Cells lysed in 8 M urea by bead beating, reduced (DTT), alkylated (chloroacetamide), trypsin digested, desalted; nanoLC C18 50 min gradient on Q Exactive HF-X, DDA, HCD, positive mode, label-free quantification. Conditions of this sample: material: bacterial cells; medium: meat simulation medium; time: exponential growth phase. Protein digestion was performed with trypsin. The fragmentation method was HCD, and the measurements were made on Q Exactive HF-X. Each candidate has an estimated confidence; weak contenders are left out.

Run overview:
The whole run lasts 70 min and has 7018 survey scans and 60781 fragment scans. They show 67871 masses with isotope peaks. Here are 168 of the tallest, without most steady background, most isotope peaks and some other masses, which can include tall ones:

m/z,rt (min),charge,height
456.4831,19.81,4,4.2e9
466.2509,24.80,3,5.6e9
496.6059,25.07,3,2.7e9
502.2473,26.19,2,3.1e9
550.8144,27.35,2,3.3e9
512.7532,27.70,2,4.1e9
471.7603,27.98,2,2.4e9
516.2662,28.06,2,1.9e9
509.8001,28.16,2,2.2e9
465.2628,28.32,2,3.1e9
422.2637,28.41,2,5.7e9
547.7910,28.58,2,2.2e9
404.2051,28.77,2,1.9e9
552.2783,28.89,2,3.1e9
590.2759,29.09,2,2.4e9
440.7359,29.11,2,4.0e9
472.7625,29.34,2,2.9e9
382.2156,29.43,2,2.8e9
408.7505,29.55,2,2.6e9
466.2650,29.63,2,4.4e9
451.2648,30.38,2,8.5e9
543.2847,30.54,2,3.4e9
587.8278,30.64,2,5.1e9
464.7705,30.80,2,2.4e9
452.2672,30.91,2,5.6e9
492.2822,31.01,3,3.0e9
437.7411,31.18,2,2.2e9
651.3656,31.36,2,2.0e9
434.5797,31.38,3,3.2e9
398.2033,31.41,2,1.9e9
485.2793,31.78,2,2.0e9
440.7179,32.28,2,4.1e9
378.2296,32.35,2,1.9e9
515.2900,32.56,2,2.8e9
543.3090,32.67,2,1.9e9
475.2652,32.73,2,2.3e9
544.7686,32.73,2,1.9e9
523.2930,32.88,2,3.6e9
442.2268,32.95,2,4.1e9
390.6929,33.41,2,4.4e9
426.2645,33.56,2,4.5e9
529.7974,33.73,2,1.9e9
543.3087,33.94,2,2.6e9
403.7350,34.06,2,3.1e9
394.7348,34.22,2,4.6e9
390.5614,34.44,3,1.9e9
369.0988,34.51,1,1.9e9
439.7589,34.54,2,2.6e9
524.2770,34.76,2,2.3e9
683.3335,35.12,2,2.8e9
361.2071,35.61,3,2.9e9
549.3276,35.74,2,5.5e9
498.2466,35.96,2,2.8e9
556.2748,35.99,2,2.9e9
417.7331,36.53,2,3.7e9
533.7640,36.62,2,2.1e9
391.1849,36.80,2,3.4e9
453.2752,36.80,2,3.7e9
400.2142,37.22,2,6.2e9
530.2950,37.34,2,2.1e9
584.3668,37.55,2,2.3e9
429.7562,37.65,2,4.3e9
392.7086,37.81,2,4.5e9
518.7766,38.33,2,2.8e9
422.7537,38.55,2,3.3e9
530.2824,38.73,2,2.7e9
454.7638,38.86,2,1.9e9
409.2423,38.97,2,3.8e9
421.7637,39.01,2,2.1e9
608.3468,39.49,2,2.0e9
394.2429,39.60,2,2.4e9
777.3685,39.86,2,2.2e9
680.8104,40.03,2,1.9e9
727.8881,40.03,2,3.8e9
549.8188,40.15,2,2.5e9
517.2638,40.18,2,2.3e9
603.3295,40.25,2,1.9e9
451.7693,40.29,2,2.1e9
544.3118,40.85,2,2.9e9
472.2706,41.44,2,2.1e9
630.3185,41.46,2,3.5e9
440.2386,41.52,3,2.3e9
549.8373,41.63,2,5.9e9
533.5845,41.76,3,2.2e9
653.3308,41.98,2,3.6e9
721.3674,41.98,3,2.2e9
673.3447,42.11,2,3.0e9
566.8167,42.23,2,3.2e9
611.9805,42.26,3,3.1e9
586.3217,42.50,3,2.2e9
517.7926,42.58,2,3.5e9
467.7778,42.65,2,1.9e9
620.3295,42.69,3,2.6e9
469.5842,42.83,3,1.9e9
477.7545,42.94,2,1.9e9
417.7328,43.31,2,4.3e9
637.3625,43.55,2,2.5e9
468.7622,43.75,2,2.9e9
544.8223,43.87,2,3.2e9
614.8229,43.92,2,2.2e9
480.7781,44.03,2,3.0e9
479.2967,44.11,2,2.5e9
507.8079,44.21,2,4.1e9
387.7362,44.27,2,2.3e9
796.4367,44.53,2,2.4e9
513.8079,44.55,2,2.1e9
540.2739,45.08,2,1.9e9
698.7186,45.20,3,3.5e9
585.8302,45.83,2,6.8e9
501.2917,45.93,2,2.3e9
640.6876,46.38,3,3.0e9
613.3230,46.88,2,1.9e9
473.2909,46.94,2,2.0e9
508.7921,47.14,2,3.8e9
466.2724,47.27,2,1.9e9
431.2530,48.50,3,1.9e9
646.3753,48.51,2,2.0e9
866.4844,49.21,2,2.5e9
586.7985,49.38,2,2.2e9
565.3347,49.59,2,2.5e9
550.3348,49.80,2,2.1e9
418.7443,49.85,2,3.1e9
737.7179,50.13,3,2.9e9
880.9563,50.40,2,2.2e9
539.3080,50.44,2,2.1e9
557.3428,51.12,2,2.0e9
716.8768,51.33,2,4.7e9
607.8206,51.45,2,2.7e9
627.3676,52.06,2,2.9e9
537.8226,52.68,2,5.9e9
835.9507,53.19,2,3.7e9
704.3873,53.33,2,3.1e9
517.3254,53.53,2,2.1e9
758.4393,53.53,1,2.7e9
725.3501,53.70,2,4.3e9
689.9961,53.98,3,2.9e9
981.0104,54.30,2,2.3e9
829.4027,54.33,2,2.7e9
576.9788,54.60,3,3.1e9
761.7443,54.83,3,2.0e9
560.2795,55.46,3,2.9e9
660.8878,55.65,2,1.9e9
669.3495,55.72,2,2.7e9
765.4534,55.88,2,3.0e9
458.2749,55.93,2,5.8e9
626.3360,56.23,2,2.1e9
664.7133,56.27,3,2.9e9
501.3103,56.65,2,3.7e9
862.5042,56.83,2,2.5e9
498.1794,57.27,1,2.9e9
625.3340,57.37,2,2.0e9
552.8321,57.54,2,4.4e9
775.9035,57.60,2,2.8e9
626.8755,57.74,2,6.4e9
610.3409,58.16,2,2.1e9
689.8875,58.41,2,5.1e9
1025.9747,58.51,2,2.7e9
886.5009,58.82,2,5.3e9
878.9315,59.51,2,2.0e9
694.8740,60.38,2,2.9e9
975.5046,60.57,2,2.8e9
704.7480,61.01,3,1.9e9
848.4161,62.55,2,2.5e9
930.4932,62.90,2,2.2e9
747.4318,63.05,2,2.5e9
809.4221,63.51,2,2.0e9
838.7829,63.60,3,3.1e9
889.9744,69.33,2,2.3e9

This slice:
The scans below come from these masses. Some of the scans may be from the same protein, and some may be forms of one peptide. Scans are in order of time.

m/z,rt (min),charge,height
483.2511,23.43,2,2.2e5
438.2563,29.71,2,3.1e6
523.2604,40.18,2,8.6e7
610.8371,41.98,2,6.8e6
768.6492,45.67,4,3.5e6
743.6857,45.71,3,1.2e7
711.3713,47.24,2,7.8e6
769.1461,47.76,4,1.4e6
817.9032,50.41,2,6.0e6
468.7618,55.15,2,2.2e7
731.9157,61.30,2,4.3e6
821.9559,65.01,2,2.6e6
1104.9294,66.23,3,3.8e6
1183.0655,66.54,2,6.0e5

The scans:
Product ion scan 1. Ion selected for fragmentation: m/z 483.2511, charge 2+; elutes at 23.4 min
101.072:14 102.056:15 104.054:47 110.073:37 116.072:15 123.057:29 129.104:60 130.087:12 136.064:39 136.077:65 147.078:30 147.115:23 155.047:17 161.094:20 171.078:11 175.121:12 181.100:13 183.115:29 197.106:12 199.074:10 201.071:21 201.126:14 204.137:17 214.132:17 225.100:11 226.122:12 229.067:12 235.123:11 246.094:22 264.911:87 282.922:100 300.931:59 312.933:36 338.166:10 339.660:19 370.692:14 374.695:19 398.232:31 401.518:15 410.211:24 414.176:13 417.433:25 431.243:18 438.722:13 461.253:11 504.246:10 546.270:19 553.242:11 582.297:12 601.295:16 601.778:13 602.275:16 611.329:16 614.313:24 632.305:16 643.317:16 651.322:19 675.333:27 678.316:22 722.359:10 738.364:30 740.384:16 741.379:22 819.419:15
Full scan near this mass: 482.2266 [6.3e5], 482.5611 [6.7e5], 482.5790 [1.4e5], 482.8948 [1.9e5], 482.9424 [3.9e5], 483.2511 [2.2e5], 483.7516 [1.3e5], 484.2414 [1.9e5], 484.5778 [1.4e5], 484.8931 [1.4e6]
Peak identities: no ion series assigned
Likeliest peptide: no confident match

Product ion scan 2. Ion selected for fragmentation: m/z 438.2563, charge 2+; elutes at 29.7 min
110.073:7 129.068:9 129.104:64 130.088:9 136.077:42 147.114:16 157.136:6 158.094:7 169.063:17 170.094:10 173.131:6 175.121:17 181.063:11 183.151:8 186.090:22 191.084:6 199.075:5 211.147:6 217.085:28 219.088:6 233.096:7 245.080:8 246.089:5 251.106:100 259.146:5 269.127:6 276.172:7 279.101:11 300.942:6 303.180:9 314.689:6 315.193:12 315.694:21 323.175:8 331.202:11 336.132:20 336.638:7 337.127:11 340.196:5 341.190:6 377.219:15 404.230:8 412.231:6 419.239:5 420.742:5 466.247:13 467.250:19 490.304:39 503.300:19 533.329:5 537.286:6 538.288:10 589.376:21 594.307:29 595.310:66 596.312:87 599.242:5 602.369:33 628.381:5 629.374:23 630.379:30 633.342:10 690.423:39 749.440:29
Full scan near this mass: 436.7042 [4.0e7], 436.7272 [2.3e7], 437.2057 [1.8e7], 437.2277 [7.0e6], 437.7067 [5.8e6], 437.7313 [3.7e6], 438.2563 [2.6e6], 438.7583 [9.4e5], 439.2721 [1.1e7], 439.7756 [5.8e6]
Peak identities:
m/z 175.12: y1 +R
m/z 276.17: y2 +T
m/z 377.22: y3 +T
m/z 490.30: y4 +L
m/z 589.38: y5 +V
m/z 690.42: y6 +T
m/z 186.09: b2 +GQ
m/z 169.06: b2-NH3
m/z 269.13: b3-H2O
m/z 158.09: a2
m/z 259.15: a3
Likeliest peptide: GQTVLTTR
Est. probability: 99%

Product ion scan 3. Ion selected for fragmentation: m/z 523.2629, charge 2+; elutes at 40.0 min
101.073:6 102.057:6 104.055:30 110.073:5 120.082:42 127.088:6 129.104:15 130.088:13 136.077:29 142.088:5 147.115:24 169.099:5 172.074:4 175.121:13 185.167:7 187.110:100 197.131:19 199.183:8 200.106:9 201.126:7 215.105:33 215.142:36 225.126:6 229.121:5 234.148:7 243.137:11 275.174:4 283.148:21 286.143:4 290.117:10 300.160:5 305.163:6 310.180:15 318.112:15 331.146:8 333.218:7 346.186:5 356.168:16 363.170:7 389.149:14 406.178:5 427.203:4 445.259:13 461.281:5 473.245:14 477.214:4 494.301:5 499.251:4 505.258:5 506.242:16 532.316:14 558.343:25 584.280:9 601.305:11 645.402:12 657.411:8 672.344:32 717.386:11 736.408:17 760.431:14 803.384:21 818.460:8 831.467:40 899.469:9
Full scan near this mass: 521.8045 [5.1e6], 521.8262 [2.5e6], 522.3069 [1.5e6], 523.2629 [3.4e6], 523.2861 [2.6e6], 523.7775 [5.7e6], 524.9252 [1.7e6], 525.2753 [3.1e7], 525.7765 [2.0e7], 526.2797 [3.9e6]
Peak identities:
m/z 147.12: y1 +K
m/z 310.18: y2 +Y
m/z 473.25: y3 +Y
m/z 601.31: y4 +Q
m/z 672.34: y5 +A
m/z 803.38: y6 +M
m/z 243.14: b2 +EL
m/z 129.10: y1-H2O
m/z 130.09: y1-NH3
m/z 584.28: y4-NH3
m/z 225.13: b2-H2O
m/z 356.17: b3-H2O
m/z 427.20: b4-H2O
m/z 102.06: a1
m/z 215.14: a2
m/z 346.19: a3
m/z 331.15: MAQ internal
m/z 363.17: AQY internal
m/z 101.07: imm. Q
m/z 104.06: imm. M
m/z 136.08: imm. Y
Likeliest peptide: ELMAQYYK
Est. probability: 99%
Further peaks fit a co-eluting peptide: DVADLAQVSK, charge 2, m/z 523.29; its peaks: b2 215.11, y2 234.15, b3 286.14, y3 333.22, y4 461.28, y5 532.32, y6 645.40, y7 760.43, y8 831.47

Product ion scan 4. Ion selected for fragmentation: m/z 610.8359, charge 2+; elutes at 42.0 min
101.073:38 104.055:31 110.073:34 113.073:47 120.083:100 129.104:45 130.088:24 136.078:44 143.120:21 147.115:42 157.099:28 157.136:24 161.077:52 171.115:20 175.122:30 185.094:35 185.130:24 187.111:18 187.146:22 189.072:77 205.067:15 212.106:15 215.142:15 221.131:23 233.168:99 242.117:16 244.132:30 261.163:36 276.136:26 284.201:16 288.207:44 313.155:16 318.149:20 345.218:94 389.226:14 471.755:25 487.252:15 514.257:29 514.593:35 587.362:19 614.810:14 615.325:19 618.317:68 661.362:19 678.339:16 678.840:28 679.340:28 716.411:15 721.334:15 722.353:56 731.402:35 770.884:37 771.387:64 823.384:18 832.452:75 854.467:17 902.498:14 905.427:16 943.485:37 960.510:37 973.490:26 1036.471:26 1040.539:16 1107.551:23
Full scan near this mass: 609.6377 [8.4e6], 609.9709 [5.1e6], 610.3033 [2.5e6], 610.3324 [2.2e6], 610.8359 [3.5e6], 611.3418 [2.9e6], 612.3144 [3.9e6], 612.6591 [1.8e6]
Peak identities:
m/z 147.12: y1 +K
m/z 345.22: y3 +PT
m/z 618.32: y6 +GTD
m/z 731.40: y7 +L
m/z 832.45: y8 +T
m/z 960.51: y9 +Q
m/z 261.16: b2 +IF
m/z 389.23: b3 +Q
m/z 129.10: y1-H2O
m/z 130.09: y1-NH3
m/z 943.49: y9-NH3
m/z 471.76: y9-H2O^2+
m/z 233.17: a2
m/z 101.07: imm. Q
m/z 120.08: imm. F
Likeliest peptide: IFQTLGTDPTK
Est. probability: 99%

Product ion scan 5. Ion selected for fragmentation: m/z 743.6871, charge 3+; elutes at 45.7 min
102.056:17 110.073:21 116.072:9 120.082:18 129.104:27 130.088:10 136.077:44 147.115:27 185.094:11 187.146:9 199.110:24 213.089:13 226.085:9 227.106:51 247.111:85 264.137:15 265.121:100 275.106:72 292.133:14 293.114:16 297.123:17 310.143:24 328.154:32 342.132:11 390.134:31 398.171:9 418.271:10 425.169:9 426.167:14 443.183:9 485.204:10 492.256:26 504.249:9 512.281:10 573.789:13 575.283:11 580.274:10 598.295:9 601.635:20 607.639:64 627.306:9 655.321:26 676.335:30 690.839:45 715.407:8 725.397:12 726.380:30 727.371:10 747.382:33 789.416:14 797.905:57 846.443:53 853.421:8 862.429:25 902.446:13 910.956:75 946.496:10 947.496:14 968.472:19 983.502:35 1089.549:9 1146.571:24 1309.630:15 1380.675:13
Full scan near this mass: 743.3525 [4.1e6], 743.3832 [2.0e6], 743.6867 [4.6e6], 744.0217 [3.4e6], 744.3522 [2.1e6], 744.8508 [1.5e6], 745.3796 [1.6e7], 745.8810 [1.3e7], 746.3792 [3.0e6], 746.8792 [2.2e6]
Peak identities:
m/z 147.12: y1 +K
m/z 504.25: y4 +NNE
m/z 575.28: y5 +A
m/z 676.34: y6 +T
m/z 789.42: y7 +I
m/z 846.44: y8 +G
m/z 983.50: y9 +H
m/z 492.26: y9^2+
m/z 1146.57: y10 +Y
m/z 573.79: y10^2+
m/z 1309.63: y11 +Y
m/z 655.32: y11^2+
m/z 1380.68: y12 +A
m/z 690.84: y12^2+
m/z 747.38: y13^2+ +L
m/z 797.91: y14^2+ +T
m/z 862.43: y15^2+ +E
m/z 910.96: y16^2+ +P
m/z 607.64: y16^3+
m/z 968.47: y17^2+ +D
m/z 293.11: b2 +EY
m/z 129.10: y1-H2O
m/z 130.09: y1-NH3
m/z 853.42: y15-H2O^2+
m/z 902.45: y16-NH3^2+
m/z 275.11: b2-H2O
m/z 390.13: b3-H2O
m/z 102.06: a1
m/z 265.12: a2
m/z 185.09: DP-CO internal
m/z 199.11: PE-CO internal
m/z 213.09: DP internal
m/z 227.11: PE internal
m/z 310.14: PET-H2O internal
m/z 328.15: PET internal
m/z 342.13: DPE internal
m/z 443.18: DPET internal
m/z 512.28: PETLA internal
m/z 110.07: imm. H
m/z 136.08: imm. Y
Likeliest peptide: EYDPETLAYYHGITANNEK picked at isotope +1
Est. probability: 99%

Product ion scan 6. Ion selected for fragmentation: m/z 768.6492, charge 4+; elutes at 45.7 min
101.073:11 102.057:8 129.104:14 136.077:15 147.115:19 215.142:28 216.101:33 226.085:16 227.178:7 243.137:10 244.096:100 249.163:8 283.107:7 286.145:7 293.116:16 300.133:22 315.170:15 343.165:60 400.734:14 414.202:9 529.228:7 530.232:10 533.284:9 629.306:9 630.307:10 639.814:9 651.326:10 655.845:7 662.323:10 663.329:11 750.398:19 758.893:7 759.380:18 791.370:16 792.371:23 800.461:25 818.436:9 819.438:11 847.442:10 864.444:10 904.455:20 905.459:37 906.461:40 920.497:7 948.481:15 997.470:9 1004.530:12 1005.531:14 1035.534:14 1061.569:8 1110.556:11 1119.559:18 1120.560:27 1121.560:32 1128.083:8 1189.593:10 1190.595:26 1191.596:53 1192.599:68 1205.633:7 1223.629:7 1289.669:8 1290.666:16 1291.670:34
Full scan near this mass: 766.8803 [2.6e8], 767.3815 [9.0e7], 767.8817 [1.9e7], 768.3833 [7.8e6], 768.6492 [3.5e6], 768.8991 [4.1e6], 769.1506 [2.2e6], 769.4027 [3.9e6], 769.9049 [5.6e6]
Peak identities:
m/z 147.12: y1 +K
m/z 847.44: y7
m/z 864.44: y14^2+
m/z 1035.53: y17^2+ +TIQ
m/z 1128.08: y19^2+ +GQ
m/z 300.13: b3 +NGQ
m/z 129.10: y1-H2O
m/z 759.38: y6-NH3
m/z 1119.56: y19-NH3^2+
m/z 283.11: b3-NH3
m/z 1190.60: b21-NH3^2+
m/z 101.07: imm. Q
m/z 136.08: imm. Y
Likeliest peptide: NGQILYQGQTIQPHQNYQIATLDHYK
Est. probability: 60%
Further peaks fit a co-eluting peptide: NTVIIATSNAGFSDK, charge 2, m/z 769.40; its peaks: b2 216.10, b3 315.17, b8 800.46, y10 997.47, y11 1110.56

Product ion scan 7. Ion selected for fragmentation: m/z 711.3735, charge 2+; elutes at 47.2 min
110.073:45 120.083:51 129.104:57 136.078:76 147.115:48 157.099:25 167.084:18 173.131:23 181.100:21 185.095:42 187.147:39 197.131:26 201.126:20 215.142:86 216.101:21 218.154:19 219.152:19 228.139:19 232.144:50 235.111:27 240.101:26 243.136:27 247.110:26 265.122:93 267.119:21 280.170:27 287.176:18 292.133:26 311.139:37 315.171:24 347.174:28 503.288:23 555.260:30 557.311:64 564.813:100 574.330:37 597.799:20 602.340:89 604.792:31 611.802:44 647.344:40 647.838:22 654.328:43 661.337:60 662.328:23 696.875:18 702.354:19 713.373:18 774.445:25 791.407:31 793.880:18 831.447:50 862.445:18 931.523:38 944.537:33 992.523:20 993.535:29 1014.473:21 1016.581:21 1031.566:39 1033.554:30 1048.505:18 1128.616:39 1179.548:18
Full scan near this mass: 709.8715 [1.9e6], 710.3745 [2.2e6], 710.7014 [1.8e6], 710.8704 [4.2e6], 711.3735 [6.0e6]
Peak identities:
m/z 147.12: y1 +K
m/z 218.15: y2 +A
m/z 602.34: y5 +PTW
m/z 831.45: y7 +TQ
m/z 944.54: y8 +L
m/z 1031.57: y9 +S
m/z 1128.62: y10 +P
m/z 564.81: y10^2+
m/z 129.10: y1-H2O
m/z 201.13: y2-NH3
m/z 713.37: y6-NH3
m/z 265.12: a2
m/z 702.35: precursor-NH3^2+
m/z 136.08: imm. Y
Likeliest peptide: EYPSLTQPTWAK picked at isotope +1
Est. probability: 99%

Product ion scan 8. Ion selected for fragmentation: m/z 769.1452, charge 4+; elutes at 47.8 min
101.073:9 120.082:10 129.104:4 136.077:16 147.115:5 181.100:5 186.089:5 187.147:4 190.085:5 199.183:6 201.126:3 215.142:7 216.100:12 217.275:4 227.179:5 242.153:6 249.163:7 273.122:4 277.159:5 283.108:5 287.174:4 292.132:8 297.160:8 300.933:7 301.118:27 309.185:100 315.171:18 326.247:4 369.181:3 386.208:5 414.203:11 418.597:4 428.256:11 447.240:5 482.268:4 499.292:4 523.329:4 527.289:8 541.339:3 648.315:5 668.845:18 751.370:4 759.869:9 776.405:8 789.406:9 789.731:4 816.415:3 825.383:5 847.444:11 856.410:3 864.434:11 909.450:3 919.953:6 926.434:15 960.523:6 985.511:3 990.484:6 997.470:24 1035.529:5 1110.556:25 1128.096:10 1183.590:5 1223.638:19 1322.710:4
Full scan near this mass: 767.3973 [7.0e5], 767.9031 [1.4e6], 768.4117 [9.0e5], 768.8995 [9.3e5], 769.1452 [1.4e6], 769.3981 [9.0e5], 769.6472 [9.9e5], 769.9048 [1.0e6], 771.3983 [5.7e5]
Peak identities:
m/z 147.12: y1 +K
m/z 447.24: y3 +HY
m/z 776.41: y6 +TLD
m/z 847.44: y7 +A
m/z 960.52: y8 +I
m/z 864.43: y14^2+
m/z 1035.53: y17^2+ +TIQ
m/z 301.12: b3 +N[Deamidated]GQ
m/z 414.20: b4 +I
m/z 527.29: b5 +L
m/z 129.10: y1-H2O
m/z 919.95: y15-NH3^2+
m/z 1183.59: y20-NH3^2+
m/z 283.11: b3-H2O
m/z 273.12: a3
m/z 386.21: a4
m/z 499.29: a5
m/z 101.07: imm. Q
m/z 136.08: imm. Y
Likeliest peptide: N[Deamidated]GQILYQGQTIQPHQNYQIATLDHYK picked at isotope +1
Est. probability: 85%

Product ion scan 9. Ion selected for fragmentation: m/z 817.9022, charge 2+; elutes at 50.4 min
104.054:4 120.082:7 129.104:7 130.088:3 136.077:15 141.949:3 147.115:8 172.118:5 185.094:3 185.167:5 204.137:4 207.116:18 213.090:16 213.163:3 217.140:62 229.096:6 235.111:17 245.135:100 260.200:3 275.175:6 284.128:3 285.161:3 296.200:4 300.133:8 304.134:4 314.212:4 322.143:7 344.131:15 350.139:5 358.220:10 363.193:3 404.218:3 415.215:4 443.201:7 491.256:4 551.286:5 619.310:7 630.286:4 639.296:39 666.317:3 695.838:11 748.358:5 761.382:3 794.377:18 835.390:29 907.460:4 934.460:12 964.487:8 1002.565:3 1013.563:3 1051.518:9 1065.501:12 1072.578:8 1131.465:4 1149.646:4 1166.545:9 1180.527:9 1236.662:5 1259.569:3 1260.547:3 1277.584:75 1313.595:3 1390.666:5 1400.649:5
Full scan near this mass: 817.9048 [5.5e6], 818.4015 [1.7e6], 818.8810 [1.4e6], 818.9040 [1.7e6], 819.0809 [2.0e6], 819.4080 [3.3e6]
Peak identities:
m/z 147.12: y1 +K
m/z 363.19: y3 +TD
m/z 491.26: y4 +Q
m/z 619.31: y5 +Q
m/z 748.36: y6 +E
m/z 835.39: y7 +S
m/z 934.46: y8 +V
m/z 1065.50: y9 +M
m/z 1180.53: y10 +D
m/z 1277.58: y11 +P
m/z 639.30: y11^2+
m/z 1390.67: y12 +I
m/z 695.84: y12^2+
m/z 245.14: b2 +MI
m/z 358.22: b3 +I
m/z 129.10: y1-H2O
m/z 130.09: y1-NH3
m/z 1259.57: y11-H2O
m/z 1260.55: y11-NH3
m/z 630.29: y11-H2O^2+
m/z 217.14: a2
m/z 185.09: PD-CO internal
m/z 213.09: PD internal
m/z 344.13: PDM internal
m/z 443.20: PDMV internal
m/z 104.05: imm. M
Likeliest peptide: MIIPDMVSEQQTDK
Est. probability: 99%
Further peaks fit a co-eluting peptide: YASFDSGIGADFEAGK, charge 2, m/z 817.88; its peaks: y2 204.14, b2 235.11, y3 275.18, b3 322.14, y4 404.22, y5 551.29, y6 666.32, y8 794.38, y9 907.46, y10 964.49, y11 1051.52, y12 1166.55, y14 1400.65

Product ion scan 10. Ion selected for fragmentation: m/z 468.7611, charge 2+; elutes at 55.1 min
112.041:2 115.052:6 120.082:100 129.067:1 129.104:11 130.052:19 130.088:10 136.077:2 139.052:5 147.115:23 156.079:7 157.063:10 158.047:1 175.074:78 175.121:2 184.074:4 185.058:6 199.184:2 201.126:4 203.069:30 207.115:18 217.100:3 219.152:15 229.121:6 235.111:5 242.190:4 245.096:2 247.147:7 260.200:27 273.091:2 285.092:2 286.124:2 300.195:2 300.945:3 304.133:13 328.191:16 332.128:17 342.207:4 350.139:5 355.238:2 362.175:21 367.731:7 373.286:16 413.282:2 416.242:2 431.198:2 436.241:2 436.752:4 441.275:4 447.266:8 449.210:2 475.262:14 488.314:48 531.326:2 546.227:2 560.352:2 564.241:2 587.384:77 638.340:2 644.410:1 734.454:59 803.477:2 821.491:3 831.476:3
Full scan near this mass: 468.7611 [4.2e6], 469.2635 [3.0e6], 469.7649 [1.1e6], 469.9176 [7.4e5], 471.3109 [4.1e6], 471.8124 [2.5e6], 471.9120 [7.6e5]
Peak identities:
m/z 147.12: y1 +K
m/z 260.20: y2 +L
m/z 373.29: y3 +I
m/z 488.31: y4 +D
m/z 587.38: y5 +V
m/z 734.45: y6 +F
m/z 367.73: y6^2+
m/z 821.49: y7 +S
m/z 203.07: b2 +DS
m/z 350.14: b3 +F
m/z 449.21: b4 +V
m/z 564.24: b5 +D
m/z 129.10: y1-H2O
m/z 130.09: y1-NH3
m/z 242.19: y2-H2O
m/z 803.48: y7-H2O
m/z 185.06: b2-H2O
m/z 332.13: b3-H2O
m/z 431.20: b4-H2O
m/z 546.23: b5-H2O
m/z 175.07: a2
m/z 201.13: DI-CO internal
m/z 207.12: SF-CO internal
m/z 217.10: SF-H2O internal
m/z 219.15: FV-CO internal
m/z 229.12: DI internal
m/z 235.11: SF internal
m/z 247.15: FV internal
m/z 328.19: VDI internal
m/z 342.21: DIL internal
m/z 362.18: FVD internal
m/z 441.28: VDIL internal
m/z 475.26: FVDI internal
m/z 120.08: imm. F
Likeliest peptide: DSFVDILK
Est. probability: 99%

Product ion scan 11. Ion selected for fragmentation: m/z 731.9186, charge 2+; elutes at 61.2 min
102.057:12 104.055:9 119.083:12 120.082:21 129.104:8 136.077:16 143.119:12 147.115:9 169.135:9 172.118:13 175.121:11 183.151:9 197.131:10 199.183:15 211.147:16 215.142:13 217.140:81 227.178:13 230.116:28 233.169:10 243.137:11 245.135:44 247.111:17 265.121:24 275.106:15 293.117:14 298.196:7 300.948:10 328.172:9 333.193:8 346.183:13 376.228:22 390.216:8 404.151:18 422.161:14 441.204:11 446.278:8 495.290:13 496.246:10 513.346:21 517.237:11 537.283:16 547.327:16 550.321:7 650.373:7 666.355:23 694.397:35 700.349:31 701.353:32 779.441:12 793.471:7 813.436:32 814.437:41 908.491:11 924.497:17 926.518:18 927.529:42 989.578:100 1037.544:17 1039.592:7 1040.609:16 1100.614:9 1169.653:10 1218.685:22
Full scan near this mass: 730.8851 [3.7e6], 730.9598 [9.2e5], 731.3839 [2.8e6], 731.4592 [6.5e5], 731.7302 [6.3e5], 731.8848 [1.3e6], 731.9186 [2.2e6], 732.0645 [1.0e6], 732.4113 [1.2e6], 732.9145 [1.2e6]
Peak identities:
m/z 147.12: y1 +K
m/z 496.25: y4 +FSD
m/z 666.36: y6 +GL
m/z 779.44: y7 +I
m/z 989.58: y9 +PL
m/z 495.29: y9^2+
m/z 1218.69: y11 +TQ
m/z 245.14: b2 +MI
m/z 346.18: b3 +T
m/z 129.10: y1-H2O
m/z 1100.61: y10-NH3
m/z 550.32: y10-H2O^2+
m/z 328.17: b3-H2O
m/z 217.14: a2
m/z 104.06: imm. M
m/z 120.08: imm. F
Likeliest peptide: MITQPLIGLFSDK
Est. probability: 90%

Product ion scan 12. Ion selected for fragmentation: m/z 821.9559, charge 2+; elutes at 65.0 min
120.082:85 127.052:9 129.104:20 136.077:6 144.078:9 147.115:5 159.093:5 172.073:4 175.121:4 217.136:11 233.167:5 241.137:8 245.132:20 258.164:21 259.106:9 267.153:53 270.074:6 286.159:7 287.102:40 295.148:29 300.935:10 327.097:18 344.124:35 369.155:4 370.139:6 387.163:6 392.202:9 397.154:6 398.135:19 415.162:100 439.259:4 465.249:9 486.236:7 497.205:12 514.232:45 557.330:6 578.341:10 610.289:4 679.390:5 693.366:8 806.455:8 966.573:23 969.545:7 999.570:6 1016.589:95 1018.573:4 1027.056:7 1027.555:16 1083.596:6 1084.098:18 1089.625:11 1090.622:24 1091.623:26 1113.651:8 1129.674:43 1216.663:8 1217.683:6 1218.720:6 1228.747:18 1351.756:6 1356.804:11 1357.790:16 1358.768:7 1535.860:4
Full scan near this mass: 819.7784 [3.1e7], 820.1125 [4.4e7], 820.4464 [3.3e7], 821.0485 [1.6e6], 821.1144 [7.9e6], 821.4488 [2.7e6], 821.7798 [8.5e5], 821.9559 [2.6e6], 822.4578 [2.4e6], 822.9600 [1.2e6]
Peak identities:
m/z 147.12: y1 +K
m/z 966.57: y9
m/z 1113.65: y10 +F
m/z 557.33: y10^2+
m/z 679.39: y12^2+ +PF
m/z 286.16: b2 +WV
m/z 129.10: y1-H2O
m/z 258.16: a2
m/z 120.08: imm. F
m/z 159.09: imm. W
Likeliest peptide: WVPFFPVIQDAPVK
Est. probability: 90%

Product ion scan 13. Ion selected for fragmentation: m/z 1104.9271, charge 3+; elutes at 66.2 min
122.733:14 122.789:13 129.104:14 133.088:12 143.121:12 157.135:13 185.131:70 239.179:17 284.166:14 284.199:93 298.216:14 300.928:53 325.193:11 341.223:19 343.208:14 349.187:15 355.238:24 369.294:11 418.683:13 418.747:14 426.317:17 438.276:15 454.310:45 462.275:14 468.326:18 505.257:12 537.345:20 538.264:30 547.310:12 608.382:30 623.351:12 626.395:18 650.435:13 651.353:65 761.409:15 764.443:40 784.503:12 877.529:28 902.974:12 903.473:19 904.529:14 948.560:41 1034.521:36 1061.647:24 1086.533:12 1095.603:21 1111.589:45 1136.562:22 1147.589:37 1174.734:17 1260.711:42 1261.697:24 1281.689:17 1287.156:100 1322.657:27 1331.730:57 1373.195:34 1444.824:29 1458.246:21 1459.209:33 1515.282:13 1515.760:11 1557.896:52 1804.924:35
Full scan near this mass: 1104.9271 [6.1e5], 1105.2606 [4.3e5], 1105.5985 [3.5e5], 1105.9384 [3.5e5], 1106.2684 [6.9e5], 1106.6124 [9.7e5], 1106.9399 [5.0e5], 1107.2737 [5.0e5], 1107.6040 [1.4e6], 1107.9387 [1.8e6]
Peak identities:
m/z 547.31: y5
m/z 761.41: y7 +VD
m/z 1136.56: y10 +PYD
m/z 1804.92: y16
m/z 902.97: y16^2+
m/z 1287.16: y22^2+
m/z 1322.66: y23^2+ +A
m/z 1373.20: y24^2+ +T
m/z 1458.25: y26^2+ +GL
m/z 185.13: b2 +IA
m/z 284.20: b3 +V
m/z 454.31: b5 +LG
m/z 129.10: y1-H2O
m/z 650.44: b7-H2O
m/z 157.14: a2
m/z 341.22: AVLG internal
m/z 505.26: PYML internal
m/z 903.47: y16^2+ isotope
Likeliest peptide: IAVLGLTAPYMLTYPSLGWKPYDVDETIGK picked at isotope +1
Est. probability: 90%

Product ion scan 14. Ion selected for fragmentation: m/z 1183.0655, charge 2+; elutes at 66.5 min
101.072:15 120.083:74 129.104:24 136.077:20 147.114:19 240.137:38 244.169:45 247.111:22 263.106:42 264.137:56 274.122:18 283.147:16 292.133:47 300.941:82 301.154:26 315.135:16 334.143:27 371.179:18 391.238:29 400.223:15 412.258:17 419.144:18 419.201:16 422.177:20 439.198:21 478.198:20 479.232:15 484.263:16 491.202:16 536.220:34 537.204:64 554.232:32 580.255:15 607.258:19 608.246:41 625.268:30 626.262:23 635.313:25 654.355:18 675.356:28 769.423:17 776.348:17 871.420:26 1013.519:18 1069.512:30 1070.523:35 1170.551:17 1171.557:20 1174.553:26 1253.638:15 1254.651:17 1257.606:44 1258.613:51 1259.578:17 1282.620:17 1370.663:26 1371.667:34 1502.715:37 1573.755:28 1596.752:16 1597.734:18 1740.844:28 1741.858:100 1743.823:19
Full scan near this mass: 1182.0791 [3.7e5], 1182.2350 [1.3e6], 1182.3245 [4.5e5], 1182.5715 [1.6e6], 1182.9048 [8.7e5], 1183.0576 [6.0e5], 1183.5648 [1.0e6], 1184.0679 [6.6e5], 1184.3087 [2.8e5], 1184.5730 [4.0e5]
Peak identities:
m/z 147.11: y1 +K
m/z 244.17: y2 +P
m/z 391.24: y3 +F
m/z 635.31: y5 +ED
m/z 1069.51: y9
m/z 1170.55: y10 +T
m/z 1257.61: y11 +S
m/z 1370.66: y12 +L
m/z 1740.84: y16
m/z 292.13: b2 +QY
m/z 439.20: b3 +F
m/z 554.23: b4 +D
m/z 625.27: b5 +A
m/z 129.10: y1-H2O
m/z 274.12: b2-H2O
m/z 422.18: b3-NH3
m/z 536.22: b4-H2O
m/z 537.20: b4-NH3
m/z 607.26: b5-H2O
m/z 608.25: b5-NH3
m/z 776.35: b7-NH3
m/z 101.07: a1
m/z 264.14: a2
m/z 1174.55: precursor-NH3^2+
m/z 240.14: APA internal
m/z 263.11: FD internal
m/z 334.14: FDA internal
m/z 371.18: PAAM internal
m/z 484.26: PAAML internal
m/z 120.08: imm. F
m/z 136.08: imm. Y
m/z 1070.52: y9 isotope
m/z 1171.56: y10 isotope
m/z 1258.61: y11 isotope
m/z 1371.67: y12 isotope
Likeliest peptide: QYFDAPAAMLSTGMFVEDFPK
Est. probability: 99%

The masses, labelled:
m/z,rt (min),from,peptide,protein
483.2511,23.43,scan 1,not assigned,-
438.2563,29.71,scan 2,GQTVLTTR,Bifunctional metallophosphatase/5'-nucleotidase (A0ABS7V4M3)
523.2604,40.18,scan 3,ELMAQYYK,Bifunctional metallophosphatase/5'-nucleotidase (A0ABS7V4M3)
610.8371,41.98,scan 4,IFQTLGTDPTK,SLC45 family MFS transporter (A0AB35G0C7)
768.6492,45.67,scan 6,NGQILYQGQTIQPHQNYQIATLDHYK (uncertain),"Bifunctional metallophosphatase/5'-nucleotidase (A0ABS7V4M3), if the peptide is right"
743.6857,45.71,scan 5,EYDPETLAYYHGITANNEK picked at isotope +1,SLC45 family MFS transporter (A0AB35G0C7)
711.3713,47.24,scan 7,EYPSLTQPTWAK picked at isotope +1,Bifunctional metallophosphatase/5'-nucleotidase (A0ABS7V4M3)
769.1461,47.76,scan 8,N[Deamidated]GQILYQGQTIQPHQNYQIATLDHYK picked at isotope +1,Bifunctional metallophosphatase/5'-nucleotidase (A0ABS7V4M3)
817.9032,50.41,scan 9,MIIPDMVSEQQTDK,SLC45 family MFS transporter (A0AB35G0C7)
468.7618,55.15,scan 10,DSFVDILK,SLC45 family MFS transporter (A0AB35G0C7)
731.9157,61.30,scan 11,MITQPLIGLFSDK,SLC45 family MFS transporter (A0AB35G0C7)
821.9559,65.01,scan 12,WVPFFPVIQDAPVK,Bifunctional metallophosphatase/5'-nucleotidase (A0ABS7V4M3)
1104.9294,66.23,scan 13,IAVLGLTAPYMLTYPSLGWKPYDVDETIGK picked at isotope +1,Bifunctional metallophosphatase/5'-nucleotidase (A0ABS7V4M3)
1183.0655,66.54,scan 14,QYFDAPAAMLSTGMFVEDFPK,Bifunctional metallophosphatase/5'-nucleotidase (A0ABS7V4M3)

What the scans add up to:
- Scans 2, 3, 7, 8, 12, 13 and 14: 7 peptides of Bifunctional metallophosphatase/5'-nucleotidase (KIJ07_06385, A0ABS7V4M3). These scans cover residues 107-118, 131-160, 268-275, 299-319, 389-428 and 437-444 of its 450 residues. Scan 6 may belong here too.
- Scans 4, 5, 9, 10 and 11: 5 peptides of SLC45 family MFS transporter (KII88_07550, A0AB35G0C7). These scans cover residues 44-54, 67-79, 145-158, 223-241 and 243-250 of its 455 residues.